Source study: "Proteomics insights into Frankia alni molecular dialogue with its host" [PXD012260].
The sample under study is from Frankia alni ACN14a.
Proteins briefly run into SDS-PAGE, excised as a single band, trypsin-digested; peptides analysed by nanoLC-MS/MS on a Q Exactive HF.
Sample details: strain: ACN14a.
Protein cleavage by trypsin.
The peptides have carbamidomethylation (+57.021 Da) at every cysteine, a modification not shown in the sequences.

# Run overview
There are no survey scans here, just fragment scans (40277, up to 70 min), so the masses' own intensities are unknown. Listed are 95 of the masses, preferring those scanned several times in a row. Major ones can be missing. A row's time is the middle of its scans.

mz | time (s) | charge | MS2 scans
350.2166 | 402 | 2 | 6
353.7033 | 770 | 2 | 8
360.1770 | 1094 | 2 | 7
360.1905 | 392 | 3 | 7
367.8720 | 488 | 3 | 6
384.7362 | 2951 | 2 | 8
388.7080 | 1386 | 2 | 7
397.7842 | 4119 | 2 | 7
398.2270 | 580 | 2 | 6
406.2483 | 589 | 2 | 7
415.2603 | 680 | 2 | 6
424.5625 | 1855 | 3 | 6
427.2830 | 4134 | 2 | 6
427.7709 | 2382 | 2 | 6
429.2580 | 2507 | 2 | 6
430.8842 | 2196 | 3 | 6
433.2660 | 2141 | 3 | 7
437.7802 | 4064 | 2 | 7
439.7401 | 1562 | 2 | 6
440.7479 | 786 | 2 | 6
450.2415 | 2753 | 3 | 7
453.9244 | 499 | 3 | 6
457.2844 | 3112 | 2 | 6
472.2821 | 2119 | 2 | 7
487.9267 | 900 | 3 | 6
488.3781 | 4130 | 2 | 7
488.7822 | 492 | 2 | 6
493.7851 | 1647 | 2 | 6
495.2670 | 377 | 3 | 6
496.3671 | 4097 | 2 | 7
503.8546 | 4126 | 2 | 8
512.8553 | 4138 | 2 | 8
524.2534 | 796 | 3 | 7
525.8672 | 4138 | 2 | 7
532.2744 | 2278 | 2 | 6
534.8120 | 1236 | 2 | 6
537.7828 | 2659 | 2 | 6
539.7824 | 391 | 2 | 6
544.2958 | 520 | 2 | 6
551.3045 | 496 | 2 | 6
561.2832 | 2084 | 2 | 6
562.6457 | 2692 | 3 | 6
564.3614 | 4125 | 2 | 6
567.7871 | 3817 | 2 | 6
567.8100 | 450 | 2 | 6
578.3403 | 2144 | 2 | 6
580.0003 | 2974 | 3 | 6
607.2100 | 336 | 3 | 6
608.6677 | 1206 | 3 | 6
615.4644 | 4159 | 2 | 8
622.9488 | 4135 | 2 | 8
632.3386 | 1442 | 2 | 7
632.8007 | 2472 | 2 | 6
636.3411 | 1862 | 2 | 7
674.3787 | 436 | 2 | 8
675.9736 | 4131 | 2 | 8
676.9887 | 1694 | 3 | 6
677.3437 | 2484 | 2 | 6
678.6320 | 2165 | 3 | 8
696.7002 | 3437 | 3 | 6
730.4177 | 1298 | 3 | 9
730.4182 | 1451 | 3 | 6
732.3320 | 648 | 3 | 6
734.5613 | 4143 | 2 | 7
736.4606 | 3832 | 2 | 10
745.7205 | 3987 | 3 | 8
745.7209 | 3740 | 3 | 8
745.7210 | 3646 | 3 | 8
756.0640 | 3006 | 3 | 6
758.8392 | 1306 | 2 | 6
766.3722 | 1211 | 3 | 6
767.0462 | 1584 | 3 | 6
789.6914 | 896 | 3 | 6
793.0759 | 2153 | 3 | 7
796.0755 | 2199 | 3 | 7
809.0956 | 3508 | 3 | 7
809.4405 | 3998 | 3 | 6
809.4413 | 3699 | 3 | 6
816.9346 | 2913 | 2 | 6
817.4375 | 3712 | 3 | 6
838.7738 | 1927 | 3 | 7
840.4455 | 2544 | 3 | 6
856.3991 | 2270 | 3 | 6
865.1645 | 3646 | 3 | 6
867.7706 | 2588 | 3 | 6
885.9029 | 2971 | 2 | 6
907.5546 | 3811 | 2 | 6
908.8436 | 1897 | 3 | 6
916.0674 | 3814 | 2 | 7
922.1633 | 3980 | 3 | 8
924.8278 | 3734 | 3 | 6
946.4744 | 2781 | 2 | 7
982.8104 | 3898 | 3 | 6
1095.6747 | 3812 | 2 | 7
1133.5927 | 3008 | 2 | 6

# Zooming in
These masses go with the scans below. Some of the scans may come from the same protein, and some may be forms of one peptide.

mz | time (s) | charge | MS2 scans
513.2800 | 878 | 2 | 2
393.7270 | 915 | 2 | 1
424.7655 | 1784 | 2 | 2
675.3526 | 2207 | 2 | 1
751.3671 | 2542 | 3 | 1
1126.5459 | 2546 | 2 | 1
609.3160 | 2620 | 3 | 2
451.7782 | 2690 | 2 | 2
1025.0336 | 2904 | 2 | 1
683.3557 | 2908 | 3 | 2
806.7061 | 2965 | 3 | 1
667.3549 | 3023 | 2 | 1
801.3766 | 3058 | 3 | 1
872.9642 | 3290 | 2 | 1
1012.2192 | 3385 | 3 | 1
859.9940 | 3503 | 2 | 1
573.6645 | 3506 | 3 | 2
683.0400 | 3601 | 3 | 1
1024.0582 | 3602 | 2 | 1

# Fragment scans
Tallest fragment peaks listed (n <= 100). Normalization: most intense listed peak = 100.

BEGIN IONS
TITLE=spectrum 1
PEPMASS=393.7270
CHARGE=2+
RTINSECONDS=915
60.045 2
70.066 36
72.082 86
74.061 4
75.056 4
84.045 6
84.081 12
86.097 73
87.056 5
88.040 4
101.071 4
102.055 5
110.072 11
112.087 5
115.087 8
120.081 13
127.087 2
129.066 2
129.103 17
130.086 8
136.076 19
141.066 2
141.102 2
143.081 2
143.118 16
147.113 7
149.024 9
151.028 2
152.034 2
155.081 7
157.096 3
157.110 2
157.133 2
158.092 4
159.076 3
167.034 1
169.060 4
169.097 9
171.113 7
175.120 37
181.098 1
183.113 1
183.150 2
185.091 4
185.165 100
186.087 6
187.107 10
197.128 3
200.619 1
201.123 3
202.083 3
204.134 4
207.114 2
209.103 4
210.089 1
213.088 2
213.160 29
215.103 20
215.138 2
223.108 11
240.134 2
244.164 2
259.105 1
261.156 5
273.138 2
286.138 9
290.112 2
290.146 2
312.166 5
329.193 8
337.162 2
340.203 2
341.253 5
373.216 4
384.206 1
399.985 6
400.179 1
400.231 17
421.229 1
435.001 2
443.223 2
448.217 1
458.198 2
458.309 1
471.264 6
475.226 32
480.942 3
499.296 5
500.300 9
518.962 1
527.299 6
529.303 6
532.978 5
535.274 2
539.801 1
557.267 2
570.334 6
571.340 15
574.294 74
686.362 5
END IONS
Explained peaks: no assignments
Plausible peptides: unidentified
Several fragments fit a peptide of similar m/z: VDAVAPGR/2 at m/z 392.72, with 175.120 [y1] | 215.103 [b2] | 286.138 [b3] | 329.193 [y3] | 400.231 [y4] | 499.296 [y5] | 570.334 [y6]

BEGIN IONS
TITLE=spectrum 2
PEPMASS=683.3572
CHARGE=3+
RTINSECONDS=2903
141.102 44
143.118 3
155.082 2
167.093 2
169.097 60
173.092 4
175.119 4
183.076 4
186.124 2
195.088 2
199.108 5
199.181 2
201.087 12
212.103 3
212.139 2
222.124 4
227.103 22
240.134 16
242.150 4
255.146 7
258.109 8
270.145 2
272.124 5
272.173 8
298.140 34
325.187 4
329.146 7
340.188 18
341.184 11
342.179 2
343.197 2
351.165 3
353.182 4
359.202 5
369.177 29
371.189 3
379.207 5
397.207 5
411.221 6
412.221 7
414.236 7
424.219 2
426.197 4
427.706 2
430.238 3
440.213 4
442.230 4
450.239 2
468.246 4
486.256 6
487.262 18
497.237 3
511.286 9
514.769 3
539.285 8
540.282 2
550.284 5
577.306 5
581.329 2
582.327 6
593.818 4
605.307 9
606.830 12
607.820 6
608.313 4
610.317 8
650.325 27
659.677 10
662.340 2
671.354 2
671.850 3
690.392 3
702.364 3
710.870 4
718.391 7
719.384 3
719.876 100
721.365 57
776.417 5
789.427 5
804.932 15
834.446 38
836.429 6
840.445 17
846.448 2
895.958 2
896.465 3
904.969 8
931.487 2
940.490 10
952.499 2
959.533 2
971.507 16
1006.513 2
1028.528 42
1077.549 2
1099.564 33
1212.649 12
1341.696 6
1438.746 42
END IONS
Explained peaks: 175.119 [y1] | 272.173 [y2] | 359.202 [y3] | 430.238 [y4] | 487.262 [y5] | 650.325 [y6] | 721.365 [y7] | 834.446 [y8] | 971.507 [y9] | 486.256 [y9++] | 1028.528 [y10] | 514.769 [y10++] | 1099.564 [y11] | 550.284 [y11++] | 1212.649 [y12] | 606.830 [y12++] | 1341.696 [y13] | 671.354 [y13++] | 1438.746 [y14] | 719.876 [y14++] | 776.417 [y15++] | 804.932 [y16++] | 840.445 [y17++] | 904.969 [y18++] | 940.490 [y19++] | 659.677 [y20+++] | 169.097 [b2] | 240.134 [b3] | 369.177 [b4] | 440.213 [b5] | 497.237 [b6] | 610.317 [b7] | 1077.549 [b12] | 607.820 [b13++] | 255.146 [y2-NH3] | 342.179 [y3-NH3] | 662.340 [y13-H2O++] | 710.870 [y14-H2O++] | 895.958 [y18-H2O++] | 896.465 [y18-NH3++] | 222.124 [b3-H2O] | 351.165 [b4-H2O] | 931.487 [b10-H2O] | 141.102 [a2] | 212.139 [a3] | 341.184 [a4] | 412.221 [a5] | 582.327 [a7] | 167.093 [int GH-CO] | 173.092 [int AE-CO] | 183.076 [int AE-H2O] | 195.088 [int GH] | 199.108 [int PE-CO] | 201.087 [int AE] | 227.103 [int PE] | 242.150 [int AGL] | 258.109 [int EAG] | 272.124 [int AEA] | 298.140 [int PAE] | 329.146 [int AEAG] | 340.188 [int LPE] | 379.207 [int LAGH] | 397.207 [int GLPE] | 411.221 [int PELA] | 426.197 [int PAEAG] | 468.246 [int PELAG] | 539.285 [int PAEAGL] | 605.307 [int PELAGH]
Plausible peptides:
* APAEAGLPELAGHLAYGASPR	very high, 99%

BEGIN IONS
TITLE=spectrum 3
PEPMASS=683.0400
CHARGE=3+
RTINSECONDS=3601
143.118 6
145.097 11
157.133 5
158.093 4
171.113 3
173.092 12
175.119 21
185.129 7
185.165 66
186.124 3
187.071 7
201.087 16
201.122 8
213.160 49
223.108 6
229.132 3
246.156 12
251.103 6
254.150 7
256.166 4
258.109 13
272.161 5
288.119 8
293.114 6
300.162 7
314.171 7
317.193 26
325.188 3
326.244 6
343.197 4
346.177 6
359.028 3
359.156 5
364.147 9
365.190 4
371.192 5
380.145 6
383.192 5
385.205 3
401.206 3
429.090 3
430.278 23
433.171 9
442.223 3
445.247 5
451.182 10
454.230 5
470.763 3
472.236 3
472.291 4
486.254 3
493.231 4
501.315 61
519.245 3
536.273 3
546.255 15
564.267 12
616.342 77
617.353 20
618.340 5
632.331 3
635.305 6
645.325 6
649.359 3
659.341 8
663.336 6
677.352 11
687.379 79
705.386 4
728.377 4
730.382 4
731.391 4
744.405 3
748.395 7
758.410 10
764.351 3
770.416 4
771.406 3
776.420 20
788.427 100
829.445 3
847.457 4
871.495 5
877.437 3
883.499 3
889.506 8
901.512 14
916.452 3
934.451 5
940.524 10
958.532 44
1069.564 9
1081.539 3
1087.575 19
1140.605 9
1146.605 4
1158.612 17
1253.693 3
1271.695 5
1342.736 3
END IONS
Explained peaks: 175.119 [y1] | 246.156 [y2] | 317.193 [y3] | 430.278 [y4] | 501.315 [y5] | 616.342 [y6] | 687.379 [y7] | 788.427 [y8] | 901.512 [y9] | 958.532 [y10] | 1087.575 [y11] | 1158.612 [y12] | 1271.695 [y13] | 1342.736 [y14] | 213.160 [b2] | 326.244 [b3] | 705.386 [b6] | 776.420 [b7] | 889.506 [b8] | 1146.605 [b11] | 158.093 [y1-NH3] | 229.132 [y2-NH3] | 770.416 [y8-H2O] | 771.406 [y8-NH3] | 883.499 [y9-H2O] | 940.524 [y10-H2O] | 470.763 [y10-H2O++] | 1069.564 [y11-H2O] | 1140.605 [y12-H2O] | 1253.693 [y13-H2O] | 758.410 [b7-H2O] | 871.495 [b8-H2O] | 185.165 [a2] | 143.118 [int GL-CO] | 145.097 [int TA-CO] | 157.133 [int AL-CO] | 171.113 [int GL] | 173.092 [int TA] | 185.129 [int AL] | 187.071 [int EG] | 201.087 [int EA] | 201.122 [int LS] | 223.108 [int SY-CO] | 251.103 [int SY] | 254.150 [int GLT-H2O] | 256.166 [int ALA] | 258.109 [int AEG] | 272.161 [int GLT] | 288.119 [int TAD] | 293.114 [int YE] | 314.171 [int EAL] | 343.197 [int GLTA] | 359.156 [int TADA] | 371.192 [int LAEG] | 380.145 [int SYE] | 385.205 [int EALA] | 401.206 [int EGLT] | 451.182 [int SYEA] | 493.231 [int LSYE]
Plausible peptides:
* LVLSYEALAEGLTADAIAAR	very high, 99%

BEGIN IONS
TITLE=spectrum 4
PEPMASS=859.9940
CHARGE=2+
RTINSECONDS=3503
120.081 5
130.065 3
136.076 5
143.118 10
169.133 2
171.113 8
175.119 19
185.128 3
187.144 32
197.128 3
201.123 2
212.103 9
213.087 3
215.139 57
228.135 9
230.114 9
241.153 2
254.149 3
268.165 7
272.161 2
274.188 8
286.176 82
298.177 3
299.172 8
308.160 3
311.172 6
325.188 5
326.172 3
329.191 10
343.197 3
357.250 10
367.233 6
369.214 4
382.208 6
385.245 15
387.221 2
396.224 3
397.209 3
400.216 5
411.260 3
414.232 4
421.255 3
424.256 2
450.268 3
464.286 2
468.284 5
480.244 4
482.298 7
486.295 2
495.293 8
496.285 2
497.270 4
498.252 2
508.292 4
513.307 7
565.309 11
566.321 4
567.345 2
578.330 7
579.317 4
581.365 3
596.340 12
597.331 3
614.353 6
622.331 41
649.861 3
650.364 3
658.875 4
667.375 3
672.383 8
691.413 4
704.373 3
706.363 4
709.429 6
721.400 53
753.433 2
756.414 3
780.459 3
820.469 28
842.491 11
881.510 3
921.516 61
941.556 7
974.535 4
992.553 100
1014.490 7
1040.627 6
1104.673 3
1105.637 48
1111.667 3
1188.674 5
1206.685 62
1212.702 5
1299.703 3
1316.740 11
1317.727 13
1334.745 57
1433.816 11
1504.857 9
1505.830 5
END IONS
Explained peaks: 175.119 [y1] | 274.188 [y2] | 421.255 [y3] | 508.292 [y4] | 565.309 [y5] | 622.331 [y6] | 721.400 [y7] | 820.469 [y8] | 921.516 [y9] | 992.553 [y10] | 1105.637 [y11] | 1206.685 [y12] | 1334.745 [y13] | 1433.816 [y14] | 1504.857 [y15] | 215.139 [b2] | 286.176 [b3] | 385.245 [b4] | 513.307 [b5] | 614.353 [b6] | 704.373 [y7-NH3] | 974.535 [y10-H2O] | 1188.674 [y12-H2O] | 1316.740 [y13-H2O] | 1317.727 [y13-NH3] | 658.875 [y13-H2O++] | 197.128 [b2-H2O] | 268.165 [b3-H2O] | 367.233 [b4-H2O] | 495.293 [b5-H2O] | 596.340 [b6-H2O] | 597.331 [b6-NH3] | 709.429 [b7-H2O] | 780.459 [b8-H2O] | 881.510 [b9-H2O] | 187.144 [a2] | 357.250 [a4] | 143.118 [int AV-CO] | 171.113 [int AV] | 185.128 [int LA] | 201.123 [int TV] | 212.103 [int QT-H2O] | 228.135 [int VQ] | 230.114 [int QT] | 254.149 [int ATV-H2O] | 272.161 [int ATV] | 299.172 [int AVQ] | 325.188 [int QTL-H2O] | 343.197 [int QTL] | 387.221 [int TLAT] | 400.216 [int AVQT] | 414.232 [int QTLA] | 120.081 [immonium F]
Plausible peptides:
* TLAVQTLATVVGGSFVR	very high, 99%

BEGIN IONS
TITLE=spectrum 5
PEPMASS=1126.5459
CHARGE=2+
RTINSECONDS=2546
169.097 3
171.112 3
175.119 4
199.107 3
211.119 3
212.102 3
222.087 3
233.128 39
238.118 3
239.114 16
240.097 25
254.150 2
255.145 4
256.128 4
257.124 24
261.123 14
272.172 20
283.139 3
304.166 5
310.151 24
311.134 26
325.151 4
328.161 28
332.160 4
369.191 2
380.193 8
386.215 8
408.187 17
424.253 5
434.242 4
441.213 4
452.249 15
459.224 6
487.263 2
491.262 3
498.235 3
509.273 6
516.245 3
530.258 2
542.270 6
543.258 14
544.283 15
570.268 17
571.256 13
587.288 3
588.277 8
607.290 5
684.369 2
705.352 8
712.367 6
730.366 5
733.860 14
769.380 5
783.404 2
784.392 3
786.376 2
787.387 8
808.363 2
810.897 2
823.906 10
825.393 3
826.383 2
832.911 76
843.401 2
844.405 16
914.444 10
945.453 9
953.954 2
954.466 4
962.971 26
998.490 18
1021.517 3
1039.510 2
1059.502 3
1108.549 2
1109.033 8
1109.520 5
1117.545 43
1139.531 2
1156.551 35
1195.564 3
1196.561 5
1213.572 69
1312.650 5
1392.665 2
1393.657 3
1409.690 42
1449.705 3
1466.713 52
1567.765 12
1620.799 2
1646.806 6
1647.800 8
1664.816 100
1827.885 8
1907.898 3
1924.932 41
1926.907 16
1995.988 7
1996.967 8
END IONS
Explained peaks: 175.119 [y1] | 272.172 [y2] | 386.215 [y3] | 487.263 [y4] | 544.283 [y5] | 730.366 [y6] | 787.387 [y7] | 844.405 [y8] | 945.453 [y9] | 1059.502 [y10] | 1156.551 [y11] | 1213.572 [y12] | 607.290 [y12++] | 1312.650 [y13] | 1409.690 [y14] | 705.352 [y14++] | 1466.713 [y15] | 733.860 [y15++] | 1567.765 [y16] | 784.392 [y16++] | 1664.816 [y17] | 832.911 [y17++] | 1827.885 [y18] | 914.444 [y18++] | 1924.932 [y19] | 962.971 [y19++] | 1995.988 [y20] | 998.490 [y20++] | 257.124 [b2] | 328.161 [b3] | 588.277 [b5] | 786.376 [b7] | 843.401 [b8] | 255.145 [y2-NH3] | 369.191 [y3-NH3] | 769.380 [y7-H2O] | 1139.531 [y11-NH3] | 1195.564 [y12-H2O] | 1392.665 [y14-NH3] | 1646.806 [y17-H2O] | 1647.800 [y17-NH3] | 823.906 [y17-H2O++] | 1907.898 [y19-NH3] | 953.954 [y19-H2O++] | 954.466 [y19-NH3++] | 239.114 [b2-H2O] | 240.097 [b2-NH3] | 310.151 [b3-H2O] | 311.134 [b3-NH3] | 408.187 [b4-NH3] | 570.268 [b5-H2O] | 571.256 [b5-NH3] | 825.393 [b8-H2O] | 826.383 [b8-NH3] | 1021.517 [b10-H2O] | 1117.545 [prec-H2O++] | 169.097 [int AP] | 171.112 [int PT-CO] | 199.107 [int PT] | 212.102 [int PN] | 233.128 [int PY-CO] | 238.118 [int PTG-H2O] | 254.150 [int GPV] | 256.128 [int PTG] | 261.123 [int PY] | 332.160 [int APY] | 452.249 [int PTGPV] | 459.224 [int PYPT] | 509.273 [int PTGPVG] | 516.245 [int PYPTG] | 1393.657 [y14-NH3 M+1]
Plausible peptides:
* QQAPYPTGPVGPNTGGWGTNPR	very high, 99%

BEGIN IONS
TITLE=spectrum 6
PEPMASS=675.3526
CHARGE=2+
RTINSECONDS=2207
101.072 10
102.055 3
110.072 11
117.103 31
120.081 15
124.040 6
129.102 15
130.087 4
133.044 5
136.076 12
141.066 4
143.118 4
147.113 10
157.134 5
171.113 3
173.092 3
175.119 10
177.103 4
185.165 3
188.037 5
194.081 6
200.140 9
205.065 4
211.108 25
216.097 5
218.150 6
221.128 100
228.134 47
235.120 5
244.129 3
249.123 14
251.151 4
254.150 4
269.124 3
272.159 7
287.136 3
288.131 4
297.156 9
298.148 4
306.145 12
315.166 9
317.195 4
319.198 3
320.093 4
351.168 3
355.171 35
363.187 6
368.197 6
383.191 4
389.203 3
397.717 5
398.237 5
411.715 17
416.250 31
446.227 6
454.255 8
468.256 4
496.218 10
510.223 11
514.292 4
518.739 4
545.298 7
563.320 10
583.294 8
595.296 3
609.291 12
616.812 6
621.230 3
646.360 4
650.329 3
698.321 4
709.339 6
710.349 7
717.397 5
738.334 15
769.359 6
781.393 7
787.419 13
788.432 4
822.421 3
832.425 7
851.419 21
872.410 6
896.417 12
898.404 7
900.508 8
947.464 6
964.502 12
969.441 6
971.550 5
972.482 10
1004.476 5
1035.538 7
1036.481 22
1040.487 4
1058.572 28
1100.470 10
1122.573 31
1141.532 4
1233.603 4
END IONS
Explained peaks: 147.113 [y1] | 363.187 [y3] | 510.223 [y4] | 609.291 [y5] | 738.334 [y6] | 851.419 [y7] | 964.502 [y8] | 1035.538 [y9] | 1122.573 [y10] | 228.134 [b2] | 315.166 [b3] | 129.102 [y1-H2O] | 130.087 [y1-NH3] | 446.227 [y4-CH4SO] | 787.419 [y7-CH4SO] | 900.508 [y8-CH4SO] | 1058.572 [y10-CH4SO] | 1233.603 [y11-NH3] | 616.812 [y11-H2O++] | 211.108 [b2-NH3] | 297.156 [b3-H2O] | 368.197 [b4-H2O] | 200.140 [a2] | 254.150 [int SAL-H2O] | 269.124 [int QSA-H2O] | 272.159 [int SAL] | 287.136 [int QSA] | 101.072 [immonium Q] | 102.055 [immonium E]
Plausible peptides:
* VQSALLEVM[Oxidation]SEK	very high, 99%
Likely also present: TFGM[Oxidation]DAM[Oxidation]FPTAK/2 at m/z 674.80, with 218.150 [y2] | 249.123 [b2] | 306.145 [b3] | 319.198 [y3] | 416.250 [y4] | 563.320 [y5] | 710.349 [y6] | 781.393 [y7] | 896.417 [y8] | 1100.470 [y10]

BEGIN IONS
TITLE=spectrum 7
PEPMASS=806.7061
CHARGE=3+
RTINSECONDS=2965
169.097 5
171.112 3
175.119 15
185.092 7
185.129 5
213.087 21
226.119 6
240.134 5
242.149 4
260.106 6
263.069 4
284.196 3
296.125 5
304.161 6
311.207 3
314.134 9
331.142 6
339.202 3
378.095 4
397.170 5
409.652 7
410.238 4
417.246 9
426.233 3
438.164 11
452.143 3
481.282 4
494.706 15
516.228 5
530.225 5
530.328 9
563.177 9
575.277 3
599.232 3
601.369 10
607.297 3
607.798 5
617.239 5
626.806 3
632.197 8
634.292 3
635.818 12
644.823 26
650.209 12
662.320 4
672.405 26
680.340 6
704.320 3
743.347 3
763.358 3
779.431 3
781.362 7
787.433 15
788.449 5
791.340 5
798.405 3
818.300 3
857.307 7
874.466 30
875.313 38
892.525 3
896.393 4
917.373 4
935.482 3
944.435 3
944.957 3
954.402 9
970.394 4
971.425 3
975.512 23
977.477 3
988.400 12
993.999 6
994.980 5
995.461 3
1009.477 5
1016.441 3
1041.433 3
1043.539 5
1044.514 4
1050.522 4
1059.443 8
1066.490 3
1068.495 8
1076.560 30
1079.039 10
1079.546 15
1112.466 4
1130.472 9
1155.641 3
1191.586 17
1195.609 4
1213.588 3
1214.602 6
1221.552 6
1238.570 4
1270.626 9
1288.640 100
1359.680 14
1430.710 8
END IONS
Explained peaks: 175.119 [y1] | 304.161 [y2] | 417.246 [y3] | 530.328 [y4] | 601.369 [y5] | 672.405 [y6] | 787.433 [y7] | 874.466 [y8] | 975.512 [y9] | 1076.560 [y10] | 1191.586 [y11] | 1288.640 [y12] | 644.823 [y12++] | 1359.680 [y13] | 680.340 [y13++] | 1430.710 [y14] | 263.069 [b2] | 378.095 [b3] | 563.177 [b5] | 650.209 [b6] | 818.300 [b8] | 875.313 [b9] | 988.400 [b10] | 1059.443 [b11] | 1130.472 [b12] | 1270.626 [y12-H2O] | 635.818 [y12-H2O++] | 632.197 [b6-H2O] | 857.307 [b9-H2O] | 970.394 [b10-H2O] | 1041.433 [b11-H2O] | 1112.466 [b12-H2O] | 169.097 [int PA] | 171.112 [int GL] | 185.092 [int SP] | 185.129 [int LA] | 213.087 [int PD] | 226.119 [int PAG] | 240.134 [int AAP] | 242.149 [int AGL] | 296.125 [int PDT-H2O] | 314.134 [int PDT] | 339.202 [int PAGL] | 410.238 [int PAGLA] | 617.239 [int PDTTSD]
Plausible peptides:
* M[Oxidation]DDGQSPAGLAAPDTTSDAALLER	very high, 99%
Likely also present: VCAVVERVPGQPDLDFAEMQR/3 at m/z 806.06, with 260.106 [b2] | 331.142 [b3] | 781.362 [y6] | 896.393 [y7] | 1009.477 [y8] | 1221.552 [y10]

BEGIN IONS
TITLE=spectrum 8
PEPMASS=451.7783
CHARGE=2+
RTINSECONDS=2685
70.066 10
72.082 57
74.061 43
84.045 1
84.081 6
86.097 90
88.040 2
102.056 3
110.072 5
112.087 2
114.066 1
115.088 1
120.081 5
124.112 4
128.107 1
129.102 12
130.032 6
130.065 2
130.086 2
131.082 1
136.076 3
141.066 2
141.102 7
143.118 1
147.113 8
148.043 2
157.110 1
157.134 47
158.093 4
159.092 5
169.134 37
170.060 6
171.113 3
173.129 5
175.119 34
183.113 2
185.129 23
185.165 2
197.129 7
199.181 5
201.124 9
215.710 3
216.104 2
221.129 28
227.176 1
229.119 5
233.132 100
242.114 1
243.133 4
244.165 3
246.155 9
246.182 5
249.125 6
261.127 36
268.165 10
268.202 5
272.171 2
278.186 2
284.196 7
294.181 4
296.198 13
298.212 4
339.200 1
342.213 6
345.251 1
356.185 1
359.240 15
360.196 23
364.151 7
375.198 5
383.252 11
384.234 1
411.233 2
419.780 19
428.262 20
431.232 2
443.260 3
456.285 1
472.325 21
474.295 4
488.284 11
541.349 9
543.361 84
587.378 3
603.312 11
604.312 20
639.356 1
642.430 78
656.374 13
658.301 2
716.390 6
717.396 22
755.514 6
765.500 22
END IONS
Explained peaks: 175.119 [y1] | 246.155 [y2] | 359.240 [y3] | 472.325 [y4] | 543.361 [y5] | 642.430 [y6] | 755.514 [y7] | 261.127 [b2] | 360.196 [b3] | 431.232 [b4] | 157.110 [y1-H2O] | 158.093 [y1-NH3] | 342.213 [y3-NH3] | 197.129 [b2-CH4SO] | 296.198 [b3-CH4SO] | 233.132 [a2] | 419.780 [prec-CH4SO++] | 143.118 [int VA-CO] | 171.113 [int VA] | 199.181 [int LL-CO] | 227.176 [int LL] | 284.196 [int LVA] | 72.082 [immonium V] | 86.097 [immonium L/I] | 112.087 [immonium R-NH3]
Plausible peptides:
* M[Oxidation]LVALLAR	very high, 99%
Likely also present: ALLDLAER/2 at m/z 450.76, with 185.129 [b2] | 298.212 [b3] | 375.198 [y3] | 488.284 [y4] | 603.312 [y5] | 716.390 [y6]

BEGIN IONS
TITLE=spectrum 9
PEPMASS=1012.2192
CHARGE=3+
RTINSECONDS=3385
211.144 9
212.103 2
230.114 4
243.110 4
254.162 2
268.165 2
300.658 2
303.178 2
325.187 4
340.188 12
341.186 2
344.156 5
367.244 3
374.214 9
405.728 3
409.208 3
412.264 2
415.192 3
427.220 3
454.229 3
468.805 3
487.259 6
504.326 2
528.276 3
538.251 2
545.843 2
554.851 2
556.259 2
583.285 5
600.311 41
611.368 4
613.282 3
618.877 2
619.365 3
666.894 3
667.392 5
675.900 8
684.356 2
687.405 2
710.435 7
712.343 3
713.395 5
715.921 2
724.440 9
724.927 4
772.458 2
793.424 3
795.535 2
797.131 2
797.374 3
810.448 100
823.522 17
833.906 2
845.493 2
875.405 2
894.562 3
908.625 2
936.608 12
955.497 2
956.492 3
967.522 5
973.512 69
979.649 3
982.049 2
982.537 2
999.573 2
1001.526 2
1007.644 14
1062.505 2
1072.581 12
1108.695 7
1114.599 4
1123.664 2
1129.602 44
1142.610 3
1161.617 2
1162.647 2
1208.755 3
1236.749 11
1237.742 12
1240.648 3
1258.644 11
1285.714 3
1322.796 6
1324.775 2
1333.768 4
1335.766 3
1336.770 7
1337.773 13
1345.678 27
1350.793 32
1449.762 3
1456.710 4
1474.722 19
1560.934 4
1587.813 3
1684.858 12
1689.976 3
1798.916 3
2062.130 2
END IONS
Explained peaks: 303.178 [y2] | 374.214 [y3] | 600.311 [y5] | 300.658 [y5++] | 713.395 [y6] | 810.448 [y7] | 405.728 [y7++] | 973.512 [y8] | 487.259 [y8++] | 1072.581 [y9] | 1129.602 [y10] | 1258.644 [y11] | 1345.678 [y12] | 1474.722 [y13] | 1587.813 [y14] | 1684.858 [y15] | 1798.916 [y16] | 211.144 [b2] | 367.244 [b3] | 611.368 [b5] | 823.522 [b7] | 412.264 [b7++] | 936.608 [b8] | 468.805 [b8++] | 1007.644 [b9] | 504.326 [b9++] | 1108.695 [b10] | 554.851 [b10++] | 1236.749 [b11] | 618.877 [b11++] | 1350.793 [b12] | 675.900 [b12++] | 1560.934 [b14] | 1689.976 [b15] | 845.493 [b15++] | 982.049 [b18++] | 2062.130 [b19] | 583.285 [y5-NH3] | 793.424 [y7-NH3] | 955.497 [y8-H2O] | 956.492 [y8-NH3] | 528.276 [y9-NH3++] | 1240.648 [y11-H2O] | 1456.710 [y13-H2O] | 545.843 [b10-H2O++] | 1333.768 [b12-NH3] | 666.894 [b12-H2O++] | 667.392 [b12-NH3++] | 715.921 [b13-NH3++] | 772.458 [b14-NH3++] | 979.649 [a9] | 1208.755 [a11] | 1322.796 [a12] | 212.103 [int NP] | 230.114 [int TQ] | 243.110 [int QN] | 254.162 [int PR] | 325.187 [int NPI] | 340.188 [int PIE] | 344.156 [int TQN] | 415.192 [int ATQN] | 427.220 [int PIES] | 454.229 [int NPIE] | 556.259 [int PIESE] | 613.282 [int PIESEG] | 710.435 [int PRPFLV]
Plausible peptides:
* LPRPFLVLATQNPIESEGVYPLPEAQR	very high, 99%

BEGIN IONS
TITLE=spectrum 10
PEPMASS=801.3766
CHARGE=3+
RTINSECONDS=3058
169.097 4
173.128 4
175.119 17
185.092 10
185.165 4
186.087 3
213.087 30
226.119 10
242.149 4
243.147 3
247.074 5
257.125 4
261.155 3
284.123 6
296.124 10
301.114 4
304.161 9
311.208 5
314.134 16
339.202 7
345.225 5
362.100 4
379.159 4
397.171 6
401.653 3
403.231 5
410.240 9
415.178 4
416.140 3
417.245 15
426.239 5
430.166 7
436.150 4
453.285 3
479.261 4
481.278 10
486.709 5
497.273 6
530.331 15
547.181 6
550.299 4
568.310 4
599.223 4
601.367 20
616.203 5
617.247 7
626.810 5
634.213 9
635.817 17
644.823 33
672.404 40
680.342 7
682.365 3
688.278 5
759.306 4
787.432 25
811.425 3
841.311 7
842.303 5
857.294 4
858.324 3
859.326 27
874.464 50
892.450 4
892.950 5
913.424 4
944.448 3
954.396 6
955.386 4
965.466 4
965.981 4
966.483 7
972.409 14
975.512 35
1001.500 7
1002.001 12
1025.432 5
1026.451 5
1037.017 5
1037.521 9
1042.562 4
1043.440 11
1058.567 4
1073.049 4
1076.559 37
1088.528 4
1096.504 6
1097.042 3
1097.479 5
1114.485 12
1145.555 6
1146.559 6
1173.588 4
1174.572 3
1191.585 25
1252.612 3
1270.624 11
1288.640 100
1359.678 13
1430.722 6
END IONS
Against scan 7, the neutral mass is about 15.99 Da lighter. Shared peaks include scan 7's y9, y10, y11, y12, y12++, y13, y13++ and y14. Shifted by that mass: that scan's b2 to 247.074, b3 to 362.100, b5 to 547.181, b6 to 634.213, b9 to 859.326.
Explained peaks: 175.119 [y1] | 304.161 [y2] | 417.245 [y3] | 530.331 [y4] | 601.367 [y5] | 672.404 [y6] | 787.432 [y7] | 874.464 [y8] | 975.512 [y9] | 1076.559 [y10] | 1191.585 [y11] | 1288.640 [y12] | 644.823 [y12++] | 1359.678 [y13] | 680.342 [y13++] | 1430.722 [y14] | 247.074 [b2] | 362.100 [b3] | 547.181 [b5] | 634.213 [b6] | 859.326 [b9] | 972.409 [b10] | 1043.440 [b11] | 1114.485 [b12] | 1270.624 [y12-H2O] | 635.817 [y12-H2O++] | 616.203 [b6-H2O] | 841.311 [b9-H2O] | 842.303 [b9-NH3] | 954.396 [b10-H2O] | 955.386 [b10-NH3] | 1025.432 [b11-H2O] | 169.097 [int PA] | 185.092 [int SP] | 186.087 [int GQ] | 213.087 [int PD] | 226.119 [int PAG] | 242.149 [int AGL] | 284.123 [int APD] | 296.124 [int PDT-H2O] | 301.114 [int DGQ] | 314.134 [int PDT] | 339.202 [int PAGL] | 410.240 [int PAGLA] | 416.140 [int DDGQ] | 481.278 [int PAGLAA]
Plausible peptides:
* MDDGQSPAGLAAPDTTSDAALLER	very high, 99%

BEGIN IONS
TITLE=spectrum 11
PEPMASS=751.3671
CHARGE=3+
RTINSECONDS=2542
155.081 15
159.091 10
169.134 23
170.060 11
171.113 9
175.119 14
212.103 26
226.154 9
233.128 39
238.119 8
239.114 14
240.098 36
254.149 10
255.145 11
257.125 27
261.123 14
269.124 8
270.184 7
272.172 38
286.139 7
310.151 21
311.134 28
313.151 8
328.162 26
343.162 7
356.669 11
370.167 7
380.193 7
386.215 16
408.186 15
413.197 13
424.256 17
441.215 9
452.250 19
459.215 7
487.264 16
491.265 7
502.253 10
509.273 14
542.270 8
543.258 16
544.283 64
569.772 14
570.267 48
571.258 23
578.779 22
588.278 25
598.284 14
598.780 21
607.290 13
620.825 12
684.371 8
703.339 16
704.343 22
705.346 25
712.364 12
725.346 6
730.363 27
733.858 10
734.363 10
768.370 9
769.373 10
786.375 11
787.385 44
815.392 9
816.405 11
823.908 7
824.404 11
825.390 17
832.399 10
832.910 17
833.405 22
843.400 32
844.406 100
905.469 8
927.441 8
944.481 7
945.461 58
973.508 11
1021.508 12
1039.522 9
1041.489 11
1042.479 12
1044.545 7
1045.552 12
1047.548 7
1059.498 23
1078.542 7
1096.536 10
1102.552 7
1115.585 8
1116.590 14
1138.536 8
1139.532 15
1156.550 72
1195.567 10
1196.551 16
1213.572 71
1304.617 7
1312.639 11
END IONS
Same neutral mass as scan 5, in a different charge state and at about the same time. Recurring here: scan 5's y10, y11, y12, y12++, y13, y14++, y15++ and y17++.
Explained peaks: 175.119 [y1] | 272.172 [y2] | 386.215 [y3] | 487.264 [y4] | 544.283 [y5] | 730.363 [y6] | 787.385 [y7] | 844.406 [y8] | 945.461 [y9] | 1059.498 [y10] | 1156.550 [y11] | 578.779 [y11++] | 1213.572 [y12] | 607.290 [y12++] | 1312.639 [y13] | 705.346 [y14++] | 733.858 [y15++] | 832.910 [y17++] | 257.125 [b2] | 328.162 [b3] | 588.278 [b5] | 786.375 [b7] | 843.400 [b8] | 1039.522 [b10] | 1096.536 [b11] | 255.145 [y2-NH3] | 769.373 [y7-H2O] | 927.441 [y9-H2O] | 1041.489 [y10-H2O] | 1042.479 [y10-NH3] | 1138.536 [y11-H2O] | 1139.532 [y11-NH3] | 569.772 [y11-H2O++] | 1195.567 [y12-H2O] | 1196.551 [y12-NH3] | 598.284 [y12-H2O++] | 598.780 [y12-NH3++] | 725.346 [y15-NH3++] | 823.908 [y17-H2O++] | 824.404 [y17-NH3++] | 239.114 [b2-H2O] | 240.098 [b2-NH3] | 310.151 [b3-H2O] | 311.134 [b3-NH3] | 408.186 [b4-NH3] | 570.267 [b5-H2O] | 768.370 [b7-H2O] | 825.390 [b8-H2O] | 1021.508 [b10-H2O] | 1078.542 [b11-H2O] | 155.081 [int GP] | 212.103 [int PN] | 233.128 [int PY-CO] | 254.149 [int GPV] | 261.123 [int PY] | 269.124 [int GPN] | 313.151 [int PNT] | 452.250 [int PTGPV] | 509.273 [int PTGPVG] | 159.091 [immonium W] | 734.363 [y15++ M+1] | 833.405 [y17++ M+1]
Plausible peptides:
* QQAPYPTGPVGPNTGGWGTNPR	very high, 99%

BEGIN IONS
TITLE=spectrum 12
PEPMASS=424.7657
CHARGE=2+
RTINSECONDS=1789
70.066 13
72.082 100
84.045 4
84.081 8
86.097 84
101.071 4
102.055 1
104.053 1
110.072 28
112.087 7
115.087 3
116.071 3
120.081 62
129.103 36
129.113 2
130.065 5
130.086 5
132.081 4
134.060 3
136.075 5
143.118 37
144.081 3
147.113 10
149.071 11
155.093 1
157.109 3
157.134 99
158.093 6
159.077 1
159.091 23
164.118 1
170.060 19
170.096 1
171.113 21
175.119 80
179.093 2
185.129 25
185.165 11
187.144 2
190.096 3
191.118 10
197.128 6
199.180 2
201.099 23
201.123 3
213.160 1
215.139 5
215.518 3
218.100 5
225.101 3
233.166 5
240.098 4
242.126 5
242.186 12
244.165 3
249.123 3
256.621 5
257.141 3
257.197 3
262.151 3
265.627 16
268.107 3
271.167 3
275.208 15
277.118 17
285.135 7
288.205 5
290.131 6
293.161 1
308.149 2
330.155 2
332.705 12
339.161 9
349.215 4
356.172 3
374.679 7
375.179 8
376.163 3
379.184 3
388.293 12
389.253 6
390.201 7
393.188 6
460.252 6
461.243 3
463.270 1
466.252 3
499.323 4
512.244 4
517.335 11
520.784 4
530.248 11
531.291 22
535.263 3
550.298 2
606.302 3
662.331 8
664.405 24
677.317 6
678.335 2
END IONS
Explained peaks: 147.113 [y1] | 275.208 [y2] | 388.293 [y3] | 517.335 [y4] | 664.405 [y5] | 332.705 [y5++] | 185.129 [b2] | 461.243 [b4] | 129.103 [y1-H2O] | 130.086 [y1-NH3] | 257.197 [y2-H2O] | 499.323 [y4-H2O] | 157.134 [a2] | 390.201 [int LFE] | 84.045 [immonium E-H2O] | 84.081 [immonium K-NH3] | 86.097 [immonium L/I] | 102.055 [immonium E] | 120.081 [immonium F]
Plausible peptides:
* ALFEIKK	very high, 99%

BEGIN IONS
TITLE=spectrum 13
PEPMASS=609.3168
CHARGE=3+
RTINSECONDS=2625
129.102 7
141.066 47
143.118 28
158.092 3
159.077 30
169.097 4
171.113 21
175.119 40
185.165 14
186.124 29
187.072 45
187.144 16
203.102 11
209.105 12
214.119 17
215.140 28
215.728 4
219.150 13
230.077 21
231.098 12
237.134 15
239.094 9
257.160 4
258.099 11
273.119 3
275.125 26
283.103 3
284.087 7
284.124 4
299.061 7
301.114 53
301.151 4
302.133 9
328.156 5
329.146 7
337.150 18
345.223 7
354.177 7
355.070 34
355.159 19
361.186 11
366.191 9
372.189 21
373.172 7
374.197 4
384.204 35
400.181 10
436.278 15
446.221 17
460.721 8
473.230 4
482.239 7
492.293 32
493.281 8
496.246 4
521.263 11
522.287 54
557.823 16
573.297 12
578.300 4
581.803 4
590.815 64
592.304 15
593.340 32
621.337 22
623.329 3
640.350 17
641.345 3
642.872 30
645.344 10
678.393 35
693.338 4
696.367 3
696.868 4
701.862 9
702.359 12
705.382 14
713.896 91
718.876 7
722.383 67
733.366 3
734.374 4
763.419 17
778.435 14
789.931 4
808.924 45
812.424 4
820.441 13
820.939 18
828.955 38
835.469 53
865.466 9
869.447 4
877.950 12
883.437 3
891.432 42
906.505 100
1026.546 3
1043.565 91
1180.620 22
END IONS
Explained peaks: 175.119 [y1] | 345.223 [y3] | 492.293 [y4] | 621.337 [y5] | 722.383 [y6] | 835.469 [y7] | 906.505 [y8] | 1043.565 [y9] | 522.287 [y9++] | 1180.620 [y10] | 590.815 [y10++] | 640.350 [y11++] | 763.419 [y13++] | 820.441 [y14++] | 877.950 [y15++] | 187.072 [b2] | 301.114 [b3] | 400.181 [b4] | 460.721 [b8++] | 496.246 [b9++] | 158.092 [y1-NH3] | 257.160 [y2-NH3] | 1026.546 [y9-NH3] | 869.447 [y15-NH3++] | 283.103 [b3-H2O] | 284.087 [b3-NH3] | 159.077 [a2] | 273.119 [a3] | 372.189 [a4] | 143.118 [int AV-CO] | 171.113 [int AV] | 186.124 [int NV-CO] | 187.144 [int IT-CO] | 203.102 [int TE-CO] | 209.105 [int HA] | 214.119 [int NV] | 215.140 [int IT] | 230.077 [int DN] | 231.098 [int TE] | 237.134 [int VH] | 275.125 [int HH] | 329.146 [int DNV] | 361.186 [int NVF] | 374.197 [int VHH] | 384.204 [int FVH] | 521.263 [int FVHH] | 820.939 [y14++ M+1]
Plausible peptides:
* ADNVFVHHAITEFAVR	very high, 99%

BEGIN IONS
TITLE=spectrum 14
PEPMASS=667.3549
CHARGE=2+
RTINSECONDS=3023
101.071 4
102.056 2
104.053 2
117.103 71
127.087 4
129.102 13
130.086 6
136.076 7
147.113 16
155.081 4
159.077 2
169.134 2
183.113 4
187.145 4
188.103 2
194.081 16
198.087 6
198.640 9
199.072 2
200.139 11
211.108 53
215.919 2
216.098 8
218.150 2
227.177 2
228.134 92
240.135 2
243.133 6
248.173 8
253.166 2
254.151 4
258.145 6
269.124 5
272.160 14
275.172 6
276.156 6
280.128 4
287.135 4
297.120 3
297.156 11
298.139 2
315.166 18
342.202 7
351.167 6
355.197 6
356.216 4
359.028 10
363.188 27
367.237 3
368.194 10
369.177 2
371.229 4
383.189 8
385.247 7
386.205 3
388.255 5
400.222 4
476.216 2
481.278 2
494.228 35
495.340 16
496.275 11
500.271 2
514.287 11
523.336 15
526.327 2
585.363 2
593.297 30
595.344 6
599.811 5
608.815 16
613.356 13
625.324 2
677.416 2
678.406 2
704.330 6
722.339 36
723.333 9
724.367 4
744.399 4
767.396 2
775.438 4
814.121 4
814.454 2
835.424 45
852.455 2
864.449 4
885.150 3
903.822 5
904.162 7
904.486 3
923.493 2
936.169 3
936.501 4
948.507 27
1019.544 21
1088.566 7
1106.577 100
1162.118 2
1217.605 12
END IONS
Relative to scan 6, this peptide measures about 16.00 Da lighter. Shared peaks include that scan's b2, b3, y1 and y3. Moved by the same mass: scan 6's y4 to 494.228, y5 to 593.297, y6 to 722.339, y7 to 835.424, y8 to 948.507.
Explained peaks: 147.113 [y1] | 276.156 [y2] | 363.188 [y3] | 494.228 [y4] | 593.297 [y5] | 722.339 [y6] | 835.424 [y7] | 948.507 [y8] | 1019.544 [y9] | 1106.577 [y10] | 228.134 [b2] | 315.166 [b3] | 386.205 [b4] | 129.102 [y1-H2O] | 130.086 [y1-NH3] | 258.145 [y2-H2O] | 476.216 [y4-H2O] | 704.330 [y6-H2O] | 1088.566 [y10-H2O] | 1217.605 [y11-NH3] | 608.815 [y11-H2O++] | 211.108 [b2-NH3] | 297.156 [b3-H2O] | 298.139 [b3-NH3] | 368.194 [b4-H2O] | 369.177 [b4-NH3] | 481.278 [b5-H2O] | 595.344 [b6-NH3] | 200.139 [a2] | 159.077 [int SA] | 188.103 [int QS-CO] | 198.087 [int QS-H2O] | 216.098 [int QS] | 227.177 [int LL] | 243.133 [int LE] | 254.151 [int SAL-H2O] | 269.124 [int QSA-H2O] | 272.160 [int SAL] | 287.135 [int QSA] | 342.202 [int LEV] | 356.216 [int LLE] | 385.247 [int SALL] | 400.222 [int QSAL] | 101.071 [immonium Q] | 102.056 [immonium E] | 104.053 [immonium M]
Plausible peptides:
* VQSALLEVMSEK	very high, 99%

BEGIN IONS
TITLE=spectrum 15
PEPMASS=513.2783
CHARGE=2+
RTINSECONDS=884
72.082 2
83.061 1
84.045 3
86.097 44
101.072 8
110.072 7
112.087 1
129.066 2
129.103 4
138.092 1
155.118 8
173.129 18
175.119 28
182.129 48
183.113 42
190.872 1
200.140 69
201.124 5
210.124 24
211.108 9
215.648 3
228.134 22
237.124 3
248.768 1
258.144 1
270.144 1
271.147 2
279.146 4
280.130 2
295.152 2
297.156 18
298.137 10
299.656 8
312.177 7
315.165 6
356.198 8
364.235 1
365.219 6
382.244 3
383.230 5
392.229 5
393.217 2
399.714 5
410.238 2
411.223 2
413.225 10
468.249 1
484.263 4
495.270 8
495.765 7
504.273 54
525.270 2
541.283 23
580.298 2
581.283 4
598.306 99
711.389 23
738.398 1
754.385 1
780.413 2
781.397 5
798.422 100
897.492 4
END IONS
Explained peaks: 175.119 [y1] | 312.177 [y2] | 413.225 [y3] | 484.263 [y4] | 541.283 [y5] | 271.147 [y5++] | 598.306 [y6] | 299.656 [y6++] | 711.389 [y7] | 356.198 [y7++] | 798.422 [y8] | 399.714 [y8++] | 897.492 [y9] | 228.134 [b2] | 315.165 [b3] | 295.152 [y2-NH3] | 580.298 [y6-H2O] | 581.283 [y6-NH3] | 780.413 [y8-H2O] | 781.397 [y8-NH3] | 210.124 [b2-H2O] | 211.108 [b2-NH3] | 297.156 [b3-H2O] | 298.137 [b3-NH3] | 410.238 [b4-H2O] | 411.223 [b4-NH3] | 468.249 [b5-NH3] | 525.270 [b6-NH3] | 101.072 [a1] | 200.140 [a2] | 504.273 [prec-H2O++] | 129.066 [int GA] | 173.129 [int SL-CO] | 183.113 [int SL-H2O] | 201.124 [int SL] | 258.144 [int SLG] | 72.082 [immonium V] | 84.045 [immonium Q-NH3] | 86.097 [immonium L/I] | 110.072 [immonium H] | 112.087 [immonium R-NH3]
Plausible peptides:
* QVSLGGATHR	very high, 99%

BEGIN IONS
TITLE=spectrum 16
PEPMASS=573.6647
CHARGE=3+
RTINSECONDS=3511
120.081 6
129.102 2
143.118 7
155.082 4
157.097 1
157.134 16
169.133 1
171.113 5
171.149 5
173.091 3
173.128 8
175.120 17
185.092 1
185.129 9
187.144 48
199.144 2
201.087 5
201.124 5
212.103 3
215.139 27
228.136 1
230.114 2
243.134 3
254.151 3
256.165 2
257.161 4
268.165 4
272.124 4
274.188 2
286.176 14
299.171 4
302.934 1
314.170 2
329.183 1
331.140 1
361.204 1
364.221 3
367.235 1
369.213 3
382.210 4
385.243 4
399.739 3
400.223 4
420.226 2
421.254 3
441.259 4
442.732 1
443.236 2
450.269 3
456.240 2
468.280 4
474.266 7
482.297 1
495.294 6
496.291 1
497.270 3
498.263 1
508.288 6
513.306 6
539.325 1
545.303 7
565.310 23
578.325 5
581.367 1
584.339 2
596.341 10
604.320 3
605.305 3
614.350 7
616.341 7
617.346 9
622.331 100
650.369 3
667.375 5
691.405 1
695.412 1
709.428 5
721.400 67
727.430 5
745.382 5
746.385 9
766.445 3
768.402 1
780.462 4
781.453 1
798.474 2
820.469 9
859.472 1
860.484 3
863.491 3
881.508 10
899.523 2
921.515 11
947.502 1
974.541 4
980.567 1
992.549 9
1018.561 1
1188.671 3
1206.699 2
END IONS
Same neutral mass as scan 4, at another charge and at about the same time. Recurring here: scan 4's y4, y5, y6, y7, y8, y9, y10 and y12.
Explained peaks: 175.120 [y1] | 274.188 [y2] | 421.254 [y3] | 508.288 [y4] | 565.310 [y5] | 622.331 [y6] | 721.400 [y7] | 361.204 [y7++] | 820.469 [y8] | 921.515 [y9] | 992.549 [y10] | 1206.699 [y12] | 215.139 [b2] | 286.176 [b3] | 385.243 [b4] | 513.306 [b5] | 614.350 [b6] | 727.430 [b7] | 798.474 [b8] | 899.523 [b9] | 257.161 [y2-NH3] | 604.320 [y6-H2O] | 605.305 [y6-NH3] | 974.541 [y10-H2O] | 1188.671 [y12-H2O] | 268.165 [b3-H2O] | 367.235 [b4-H2O] | 495.294 [b5-H2O] | 596.341 [b6-H2O] | 709.428 [b7-H2O] | 780.462 [b8-H2O] | 781.453 [b8-NH3] | 881.508 [b9-H2O] | 980.567 [b10-H2O] | 187.144 [a2] | 129.102 [int VG-CO] | 143.118 [int AV-CO] | 155.082 [int AT-H2O] | 157.097 [int VG] | 157.134 [int LA-CO] | 171.113 [int AV] | 171.149 [int VV-CO] | 173.091 [int AT] | 173.128 [int TV-CO] | 185.129 [int LA] | 199.144 [int VV] | 201.124 [int TV] | 212.103 [int QT-H2O] | 228.136 [int VQ] | 230.114 [int QT] | 256.165 [int VVG] | 299.171 [int AVQ] | 329.183 [int VQT] | 400.223 [int AVQT] | 120.081 [immonium F]
Plausible peptides:
* TLAVQTLATVVGGSFVR	very high, 99%

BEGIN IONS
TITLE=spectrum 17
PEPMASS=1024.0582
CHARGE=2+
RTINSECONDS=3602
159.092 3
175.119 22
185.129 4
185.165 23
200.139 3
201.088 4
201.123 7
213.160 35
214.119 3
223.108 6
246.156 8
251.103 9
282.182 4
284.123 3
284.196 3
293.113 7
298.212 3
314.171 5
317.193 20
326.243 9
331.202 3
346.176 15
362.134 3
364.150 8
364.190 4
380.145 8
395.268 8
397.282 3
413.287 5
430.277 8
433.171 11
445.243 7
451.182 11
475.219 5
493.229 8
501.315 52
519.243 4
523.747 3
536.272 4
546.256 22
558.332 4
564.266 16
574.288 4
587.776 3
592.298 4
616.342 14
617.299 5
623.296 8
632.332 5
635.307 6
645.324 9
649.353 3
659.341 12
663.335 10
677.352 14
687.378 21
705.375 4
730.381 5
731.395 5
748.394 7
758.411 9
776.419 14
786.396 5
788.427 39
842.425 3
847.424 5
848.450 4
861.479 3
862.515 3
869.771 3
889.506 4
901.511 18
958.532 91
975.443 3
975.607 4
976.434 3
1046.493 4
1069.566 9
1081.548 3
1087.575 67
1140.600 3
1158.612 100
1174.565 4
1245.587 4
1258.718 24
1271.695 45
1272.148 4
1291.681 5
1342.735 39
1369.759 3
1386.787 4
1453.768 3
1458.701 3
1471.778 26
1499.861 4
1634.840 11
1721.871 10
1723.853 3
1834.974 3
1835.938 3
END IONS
Same neutral mass as scan 3, in a different charge state and at about the same time. Shared peaks include that scan's y7, y8, y9, y10, y11, y12, y13 and y14.
Explained peaks: 175.119 [y1] | 246.156 [y2] | 317.193 [y3] | 430.277 [y4] | 501.315 [y5] | 616.342 [y6] | 687.378 [y7] | 788.427 [y8] | 901.511 [y9] | 958.532 [y10] | 1087.575 [y11] | 1158.612 [y12] | 1271.695 [y13] | 1342.735 [y14] | 1471.778 [y15] | 1634.840 [y16] | 1721.871 [y17] | 213.160 [b2] | 326.243 [b3] | 705.375 [b6] | 776.419 [b7] | 889.506 [b8] | 1069.566 [y11-H2O] | 1140.600 [y12-H2O] | 1453.768 [y15-H2O] | 395.268 [b4-H2O] | 558.332 [b5-H2O] | 758.411 [b7-H2O] | 185.165 [a2] | 185.129 [int AL] | 201.088 [int EA] | 201.123 [int LS] | 223.108 [int SY-CO] | 251.103 [int SY] | 293.113 [int YE] | 314.171 [int EAL] | 346.176 [int LSY-H2O] | 362.134 [int SYE-H2O] | 364.150 [int YEA] | 364.190 [int LSY] | 380.145 [int SYE] | 451.182 [int SYEA] | 493.229 [int LSYE]
Plausible peptides:
* LVLSYEALAEGLTADAIAAR	very high, 99%

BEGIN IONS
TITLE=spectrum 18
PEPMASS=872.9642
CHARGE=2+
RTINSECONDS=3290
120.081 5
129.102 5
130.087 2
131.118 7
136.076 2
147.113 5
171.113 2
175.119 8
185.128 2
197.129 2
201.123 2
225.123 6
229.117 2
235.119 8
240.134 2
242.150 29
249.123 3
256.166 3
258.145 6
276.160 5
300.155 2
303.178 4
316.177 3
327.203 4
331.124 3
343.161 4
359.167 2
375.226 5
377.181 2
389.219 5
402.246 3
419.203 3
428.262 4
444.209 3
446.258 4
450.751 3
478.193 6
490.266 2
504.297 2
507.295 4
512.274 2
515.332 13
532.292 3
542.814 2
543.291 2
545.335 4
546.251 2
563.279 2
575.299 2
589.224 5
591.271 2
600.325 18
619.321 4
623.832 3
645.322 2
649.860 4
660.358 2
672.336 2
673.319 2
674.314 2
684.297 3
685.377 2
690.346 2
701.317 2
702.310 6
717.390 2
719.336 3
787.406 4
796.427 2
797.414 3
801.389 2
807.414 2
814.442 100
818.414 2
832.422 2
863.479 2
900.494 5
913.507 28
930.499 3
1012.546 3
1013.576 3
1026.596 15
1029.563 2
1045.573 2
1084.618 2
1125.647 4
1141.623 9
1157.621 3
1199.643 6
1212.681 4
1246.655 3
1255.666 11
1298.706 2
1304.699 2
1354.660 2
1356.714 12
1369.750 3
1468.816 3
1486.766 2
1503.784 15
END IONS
Explained peaks: 175.119 [y1] | 303.178 [y3] | 402.246 [y4] | 515.332 [y5] | 717.390 [y7] | 814.442 [y8] | 913.507 [y9] | 1026.596 [y10] | 1141.623 [y11] | 1255.666 [y12] | 1356.714 [y13] | 1503.784 [y14] | 242.150 [b2] | 389.219 [b3] | 490.266 [b4] | 719.336 [b6] | 832.422 [b7] | 796.427 [y8-H2O] | 797.414 [y8-NH3] | 1486.766 [y14-NH3] | 807.414 [y15-H2O++] | 225.123 [b2-NH3] | 702.310 [b6-NH3] | 197.129 [int VP] | 201.123 [int DL-CO] | 229.117 [int DL] | 249.123 [int FT] | 331.124 [int TND] | 343.161 [int NDL] | 377.181 [int QFT] | 444.209 [int TNDL] | 478.193 [int FTND] | 512.274 [int PSDIV] | 120.081 [immonium F]
Plausible peptides:
* IQFTNDLVPSDIVGAR	very high, 99%
Likely also present: ALAAIFGAVGQGNQVLSK/2 at m/z 872.49, with 147.113 [y1] | 185.128 [b2] | 256.166 [b3] | 327.203 [b4] | 930.499 [y9] | 1157.621 [y12] | 1304.699 [y13]

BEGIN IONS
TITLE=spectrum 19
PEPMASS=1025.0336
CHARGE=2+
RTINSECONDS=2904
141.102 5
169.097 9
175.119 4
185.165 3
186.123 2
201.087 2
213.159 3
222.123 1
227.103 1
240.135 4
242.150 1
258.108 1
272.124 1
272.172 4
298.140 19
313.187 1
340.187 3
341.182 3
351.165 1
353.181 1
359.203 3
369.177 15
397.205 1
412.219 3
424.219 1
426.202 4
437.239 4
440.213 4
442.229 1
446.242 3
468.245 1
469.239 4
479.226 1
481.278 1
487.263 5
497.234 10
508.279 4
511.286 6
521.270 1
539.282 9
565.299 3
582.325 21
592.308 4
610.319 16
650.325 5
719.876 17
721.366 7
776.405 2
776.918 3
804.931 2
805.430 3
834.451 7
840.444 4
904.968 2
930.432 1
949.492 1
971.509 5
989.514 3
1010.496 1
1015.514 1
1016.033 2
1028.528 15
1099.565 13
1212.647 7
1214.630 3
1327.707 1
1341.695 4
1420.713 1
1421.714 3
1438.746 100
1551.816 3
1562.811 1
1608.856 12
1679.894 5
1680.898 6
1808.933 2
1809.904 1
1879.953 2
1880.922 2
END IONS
Explained peaks: 175.119 [y1] | 272.172 [y2] | 359.203 [y3] | 487.263 [y5] | 650.325 [y6] | 721.366 [y7] | 834.451 [y8] | 971.509 [y9] | 1028.528 [y10] | 1099.565 [y11] | 1212.647 [y12] | 1341.695 [y13] | 1438.746 [y14] | 719.876 [y14++] | 1551.816 [y15] | 1608.856 [y16] | 804.931 [y16++] | 1679.894 [y17] | 840.444 [y17++] | 1808.933 [y18] | 904.968 [y18++] | 1879.953 [y19] | 169.097 [b2] | 240.135 [b3] | 369.177 [b4] | 440.213 [b5] | 497.234 [b6] | 610.319 [b7] | 949.492 [b10] | 1214.630 [b13] | 1327.707 [b14] | 1420.713 [y14-H2O] | 1421.714 [y14-NH3] | 222.123 [b3-H2O] | 351.165 [b4-H2O] | 479.226 [b6-H2O] | 592.308 [b7-H2O] | 141.102 [a2] | 341.182 [a4] | 412.219 [a5] | 469.239 [a6] | 582.325 [a7] | 1015.514 [prec-H2O++] | 1016.033 [prec-NH3++] | 201.087 [int AE] | 227.103 [int PE] | 242.150 [int AGL] | 258.108 [int EAG] | 272.124 [int AEA] | 298.140 [int PAE] | 340.187 [int LPE] | 426.202 [int PAEAG] | 468.245 [int PELAG] | 539.282 [int PAEAGL] | 805.430 [y16++ M+1] | 1680.898 [y17 M+1]
Plausible peptides:
* APAEAGLPELAGHLAYGASPR with an M+1 precursor	very high, 99%

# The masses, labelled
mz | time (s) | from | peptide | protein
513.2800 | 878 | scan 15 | QVSLGGATHR | Probable transcriptional regulatory protein (Q0RNS8)
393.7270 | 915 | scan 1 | no label | -
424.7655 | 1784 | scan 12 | ALFEIKK | Probable transcriptional regulatory protein (Q0RNS8)
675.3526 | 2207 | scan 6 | VQSALLEVM[Oxidation]SEK | Probable transcriptional regulatory protein (Q0RNS8)
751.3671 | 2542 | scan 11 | QQAPYPTGPVGPNTGGWGTNPR | Probable transcriptional regulatory protein (Q0RNS8)
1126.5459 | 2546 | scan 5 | QQAPYPTGPVGPNTGGWGTNPR | Probable transcriptional regulatory protein (Q0RNS8)
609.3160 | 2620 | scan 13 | ADNVFVHHAITEFAVR | Probable transcriptional regulatory protein (Q0RNS8)
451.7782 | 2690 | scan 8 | M[Oxidation]LVALLAR | Probable transcriptional regulatory protein (Q0RNS8)
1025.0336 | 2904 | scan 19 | APAEAGLPELAGHLAYGASPR with an M+1 precursor | Probable transcriptional regulatory protein (Q0RNS8)
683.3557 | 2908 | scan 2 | APAEAGLPELAGHLAYGASPR | Probable transcriptional regulatory protein (Q0RNS8)
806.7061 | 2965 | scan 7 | M[Oxidation]DDGQSPAGLAAPDTTSDAALLER | Probable transcriptional regulatory protein (Q0RNS8)
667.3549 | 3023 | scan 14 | VQSALLEVMSEK | Probable transcriptional regulatory protein (Q0RNS8)
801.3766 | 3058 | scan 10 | MDDGQSPAGLAAPDTTSDAALLER | Probable transcriptional regulatory protein (Q0RNS8)
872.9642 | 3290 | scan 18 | IQFTNDLVPSDIVGAR | Probable transcriptional regulatory protein (Q0RNS8)
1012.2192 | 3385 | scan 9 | LPRPFLVLATQNPIESEGVYPLPEAQR | Probable transcriptional regulatory protein (Q0RNS8)
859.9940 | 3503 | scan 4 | TLAVQTLATVVGGSFVR | Probable transcriptional regulatory protein (Q0RNS8)
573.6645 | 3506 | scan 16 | TLAVQTLATVVGGSFVR | Probable transcriptional regulatory protein (Q0RNS8)
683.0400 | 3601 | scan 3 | LVLSYEALAEGLTADAIAAR | Probable transcriptional regulatory protein (Q0RNS8)
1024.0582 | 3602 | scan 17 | LVLSYEALAEGLTADAIAAR | Probable transcriptional regulatory protein (Q0RNS8)

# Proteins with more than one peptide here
- Scans 2, 3, 4, 5, 6, 7, 8, 9, 10, 11, 12, 13, 14, 15, 16, 17, 18 and 19: 12 peptides of Probable transcriptional regulatory protein (FRAAL2159, Q0RNS8). These scans cover residues 1-31, 43-50, 64-96, 129-177, 224-239, 246-266, 304-323 and 337-358 of its 370 residues.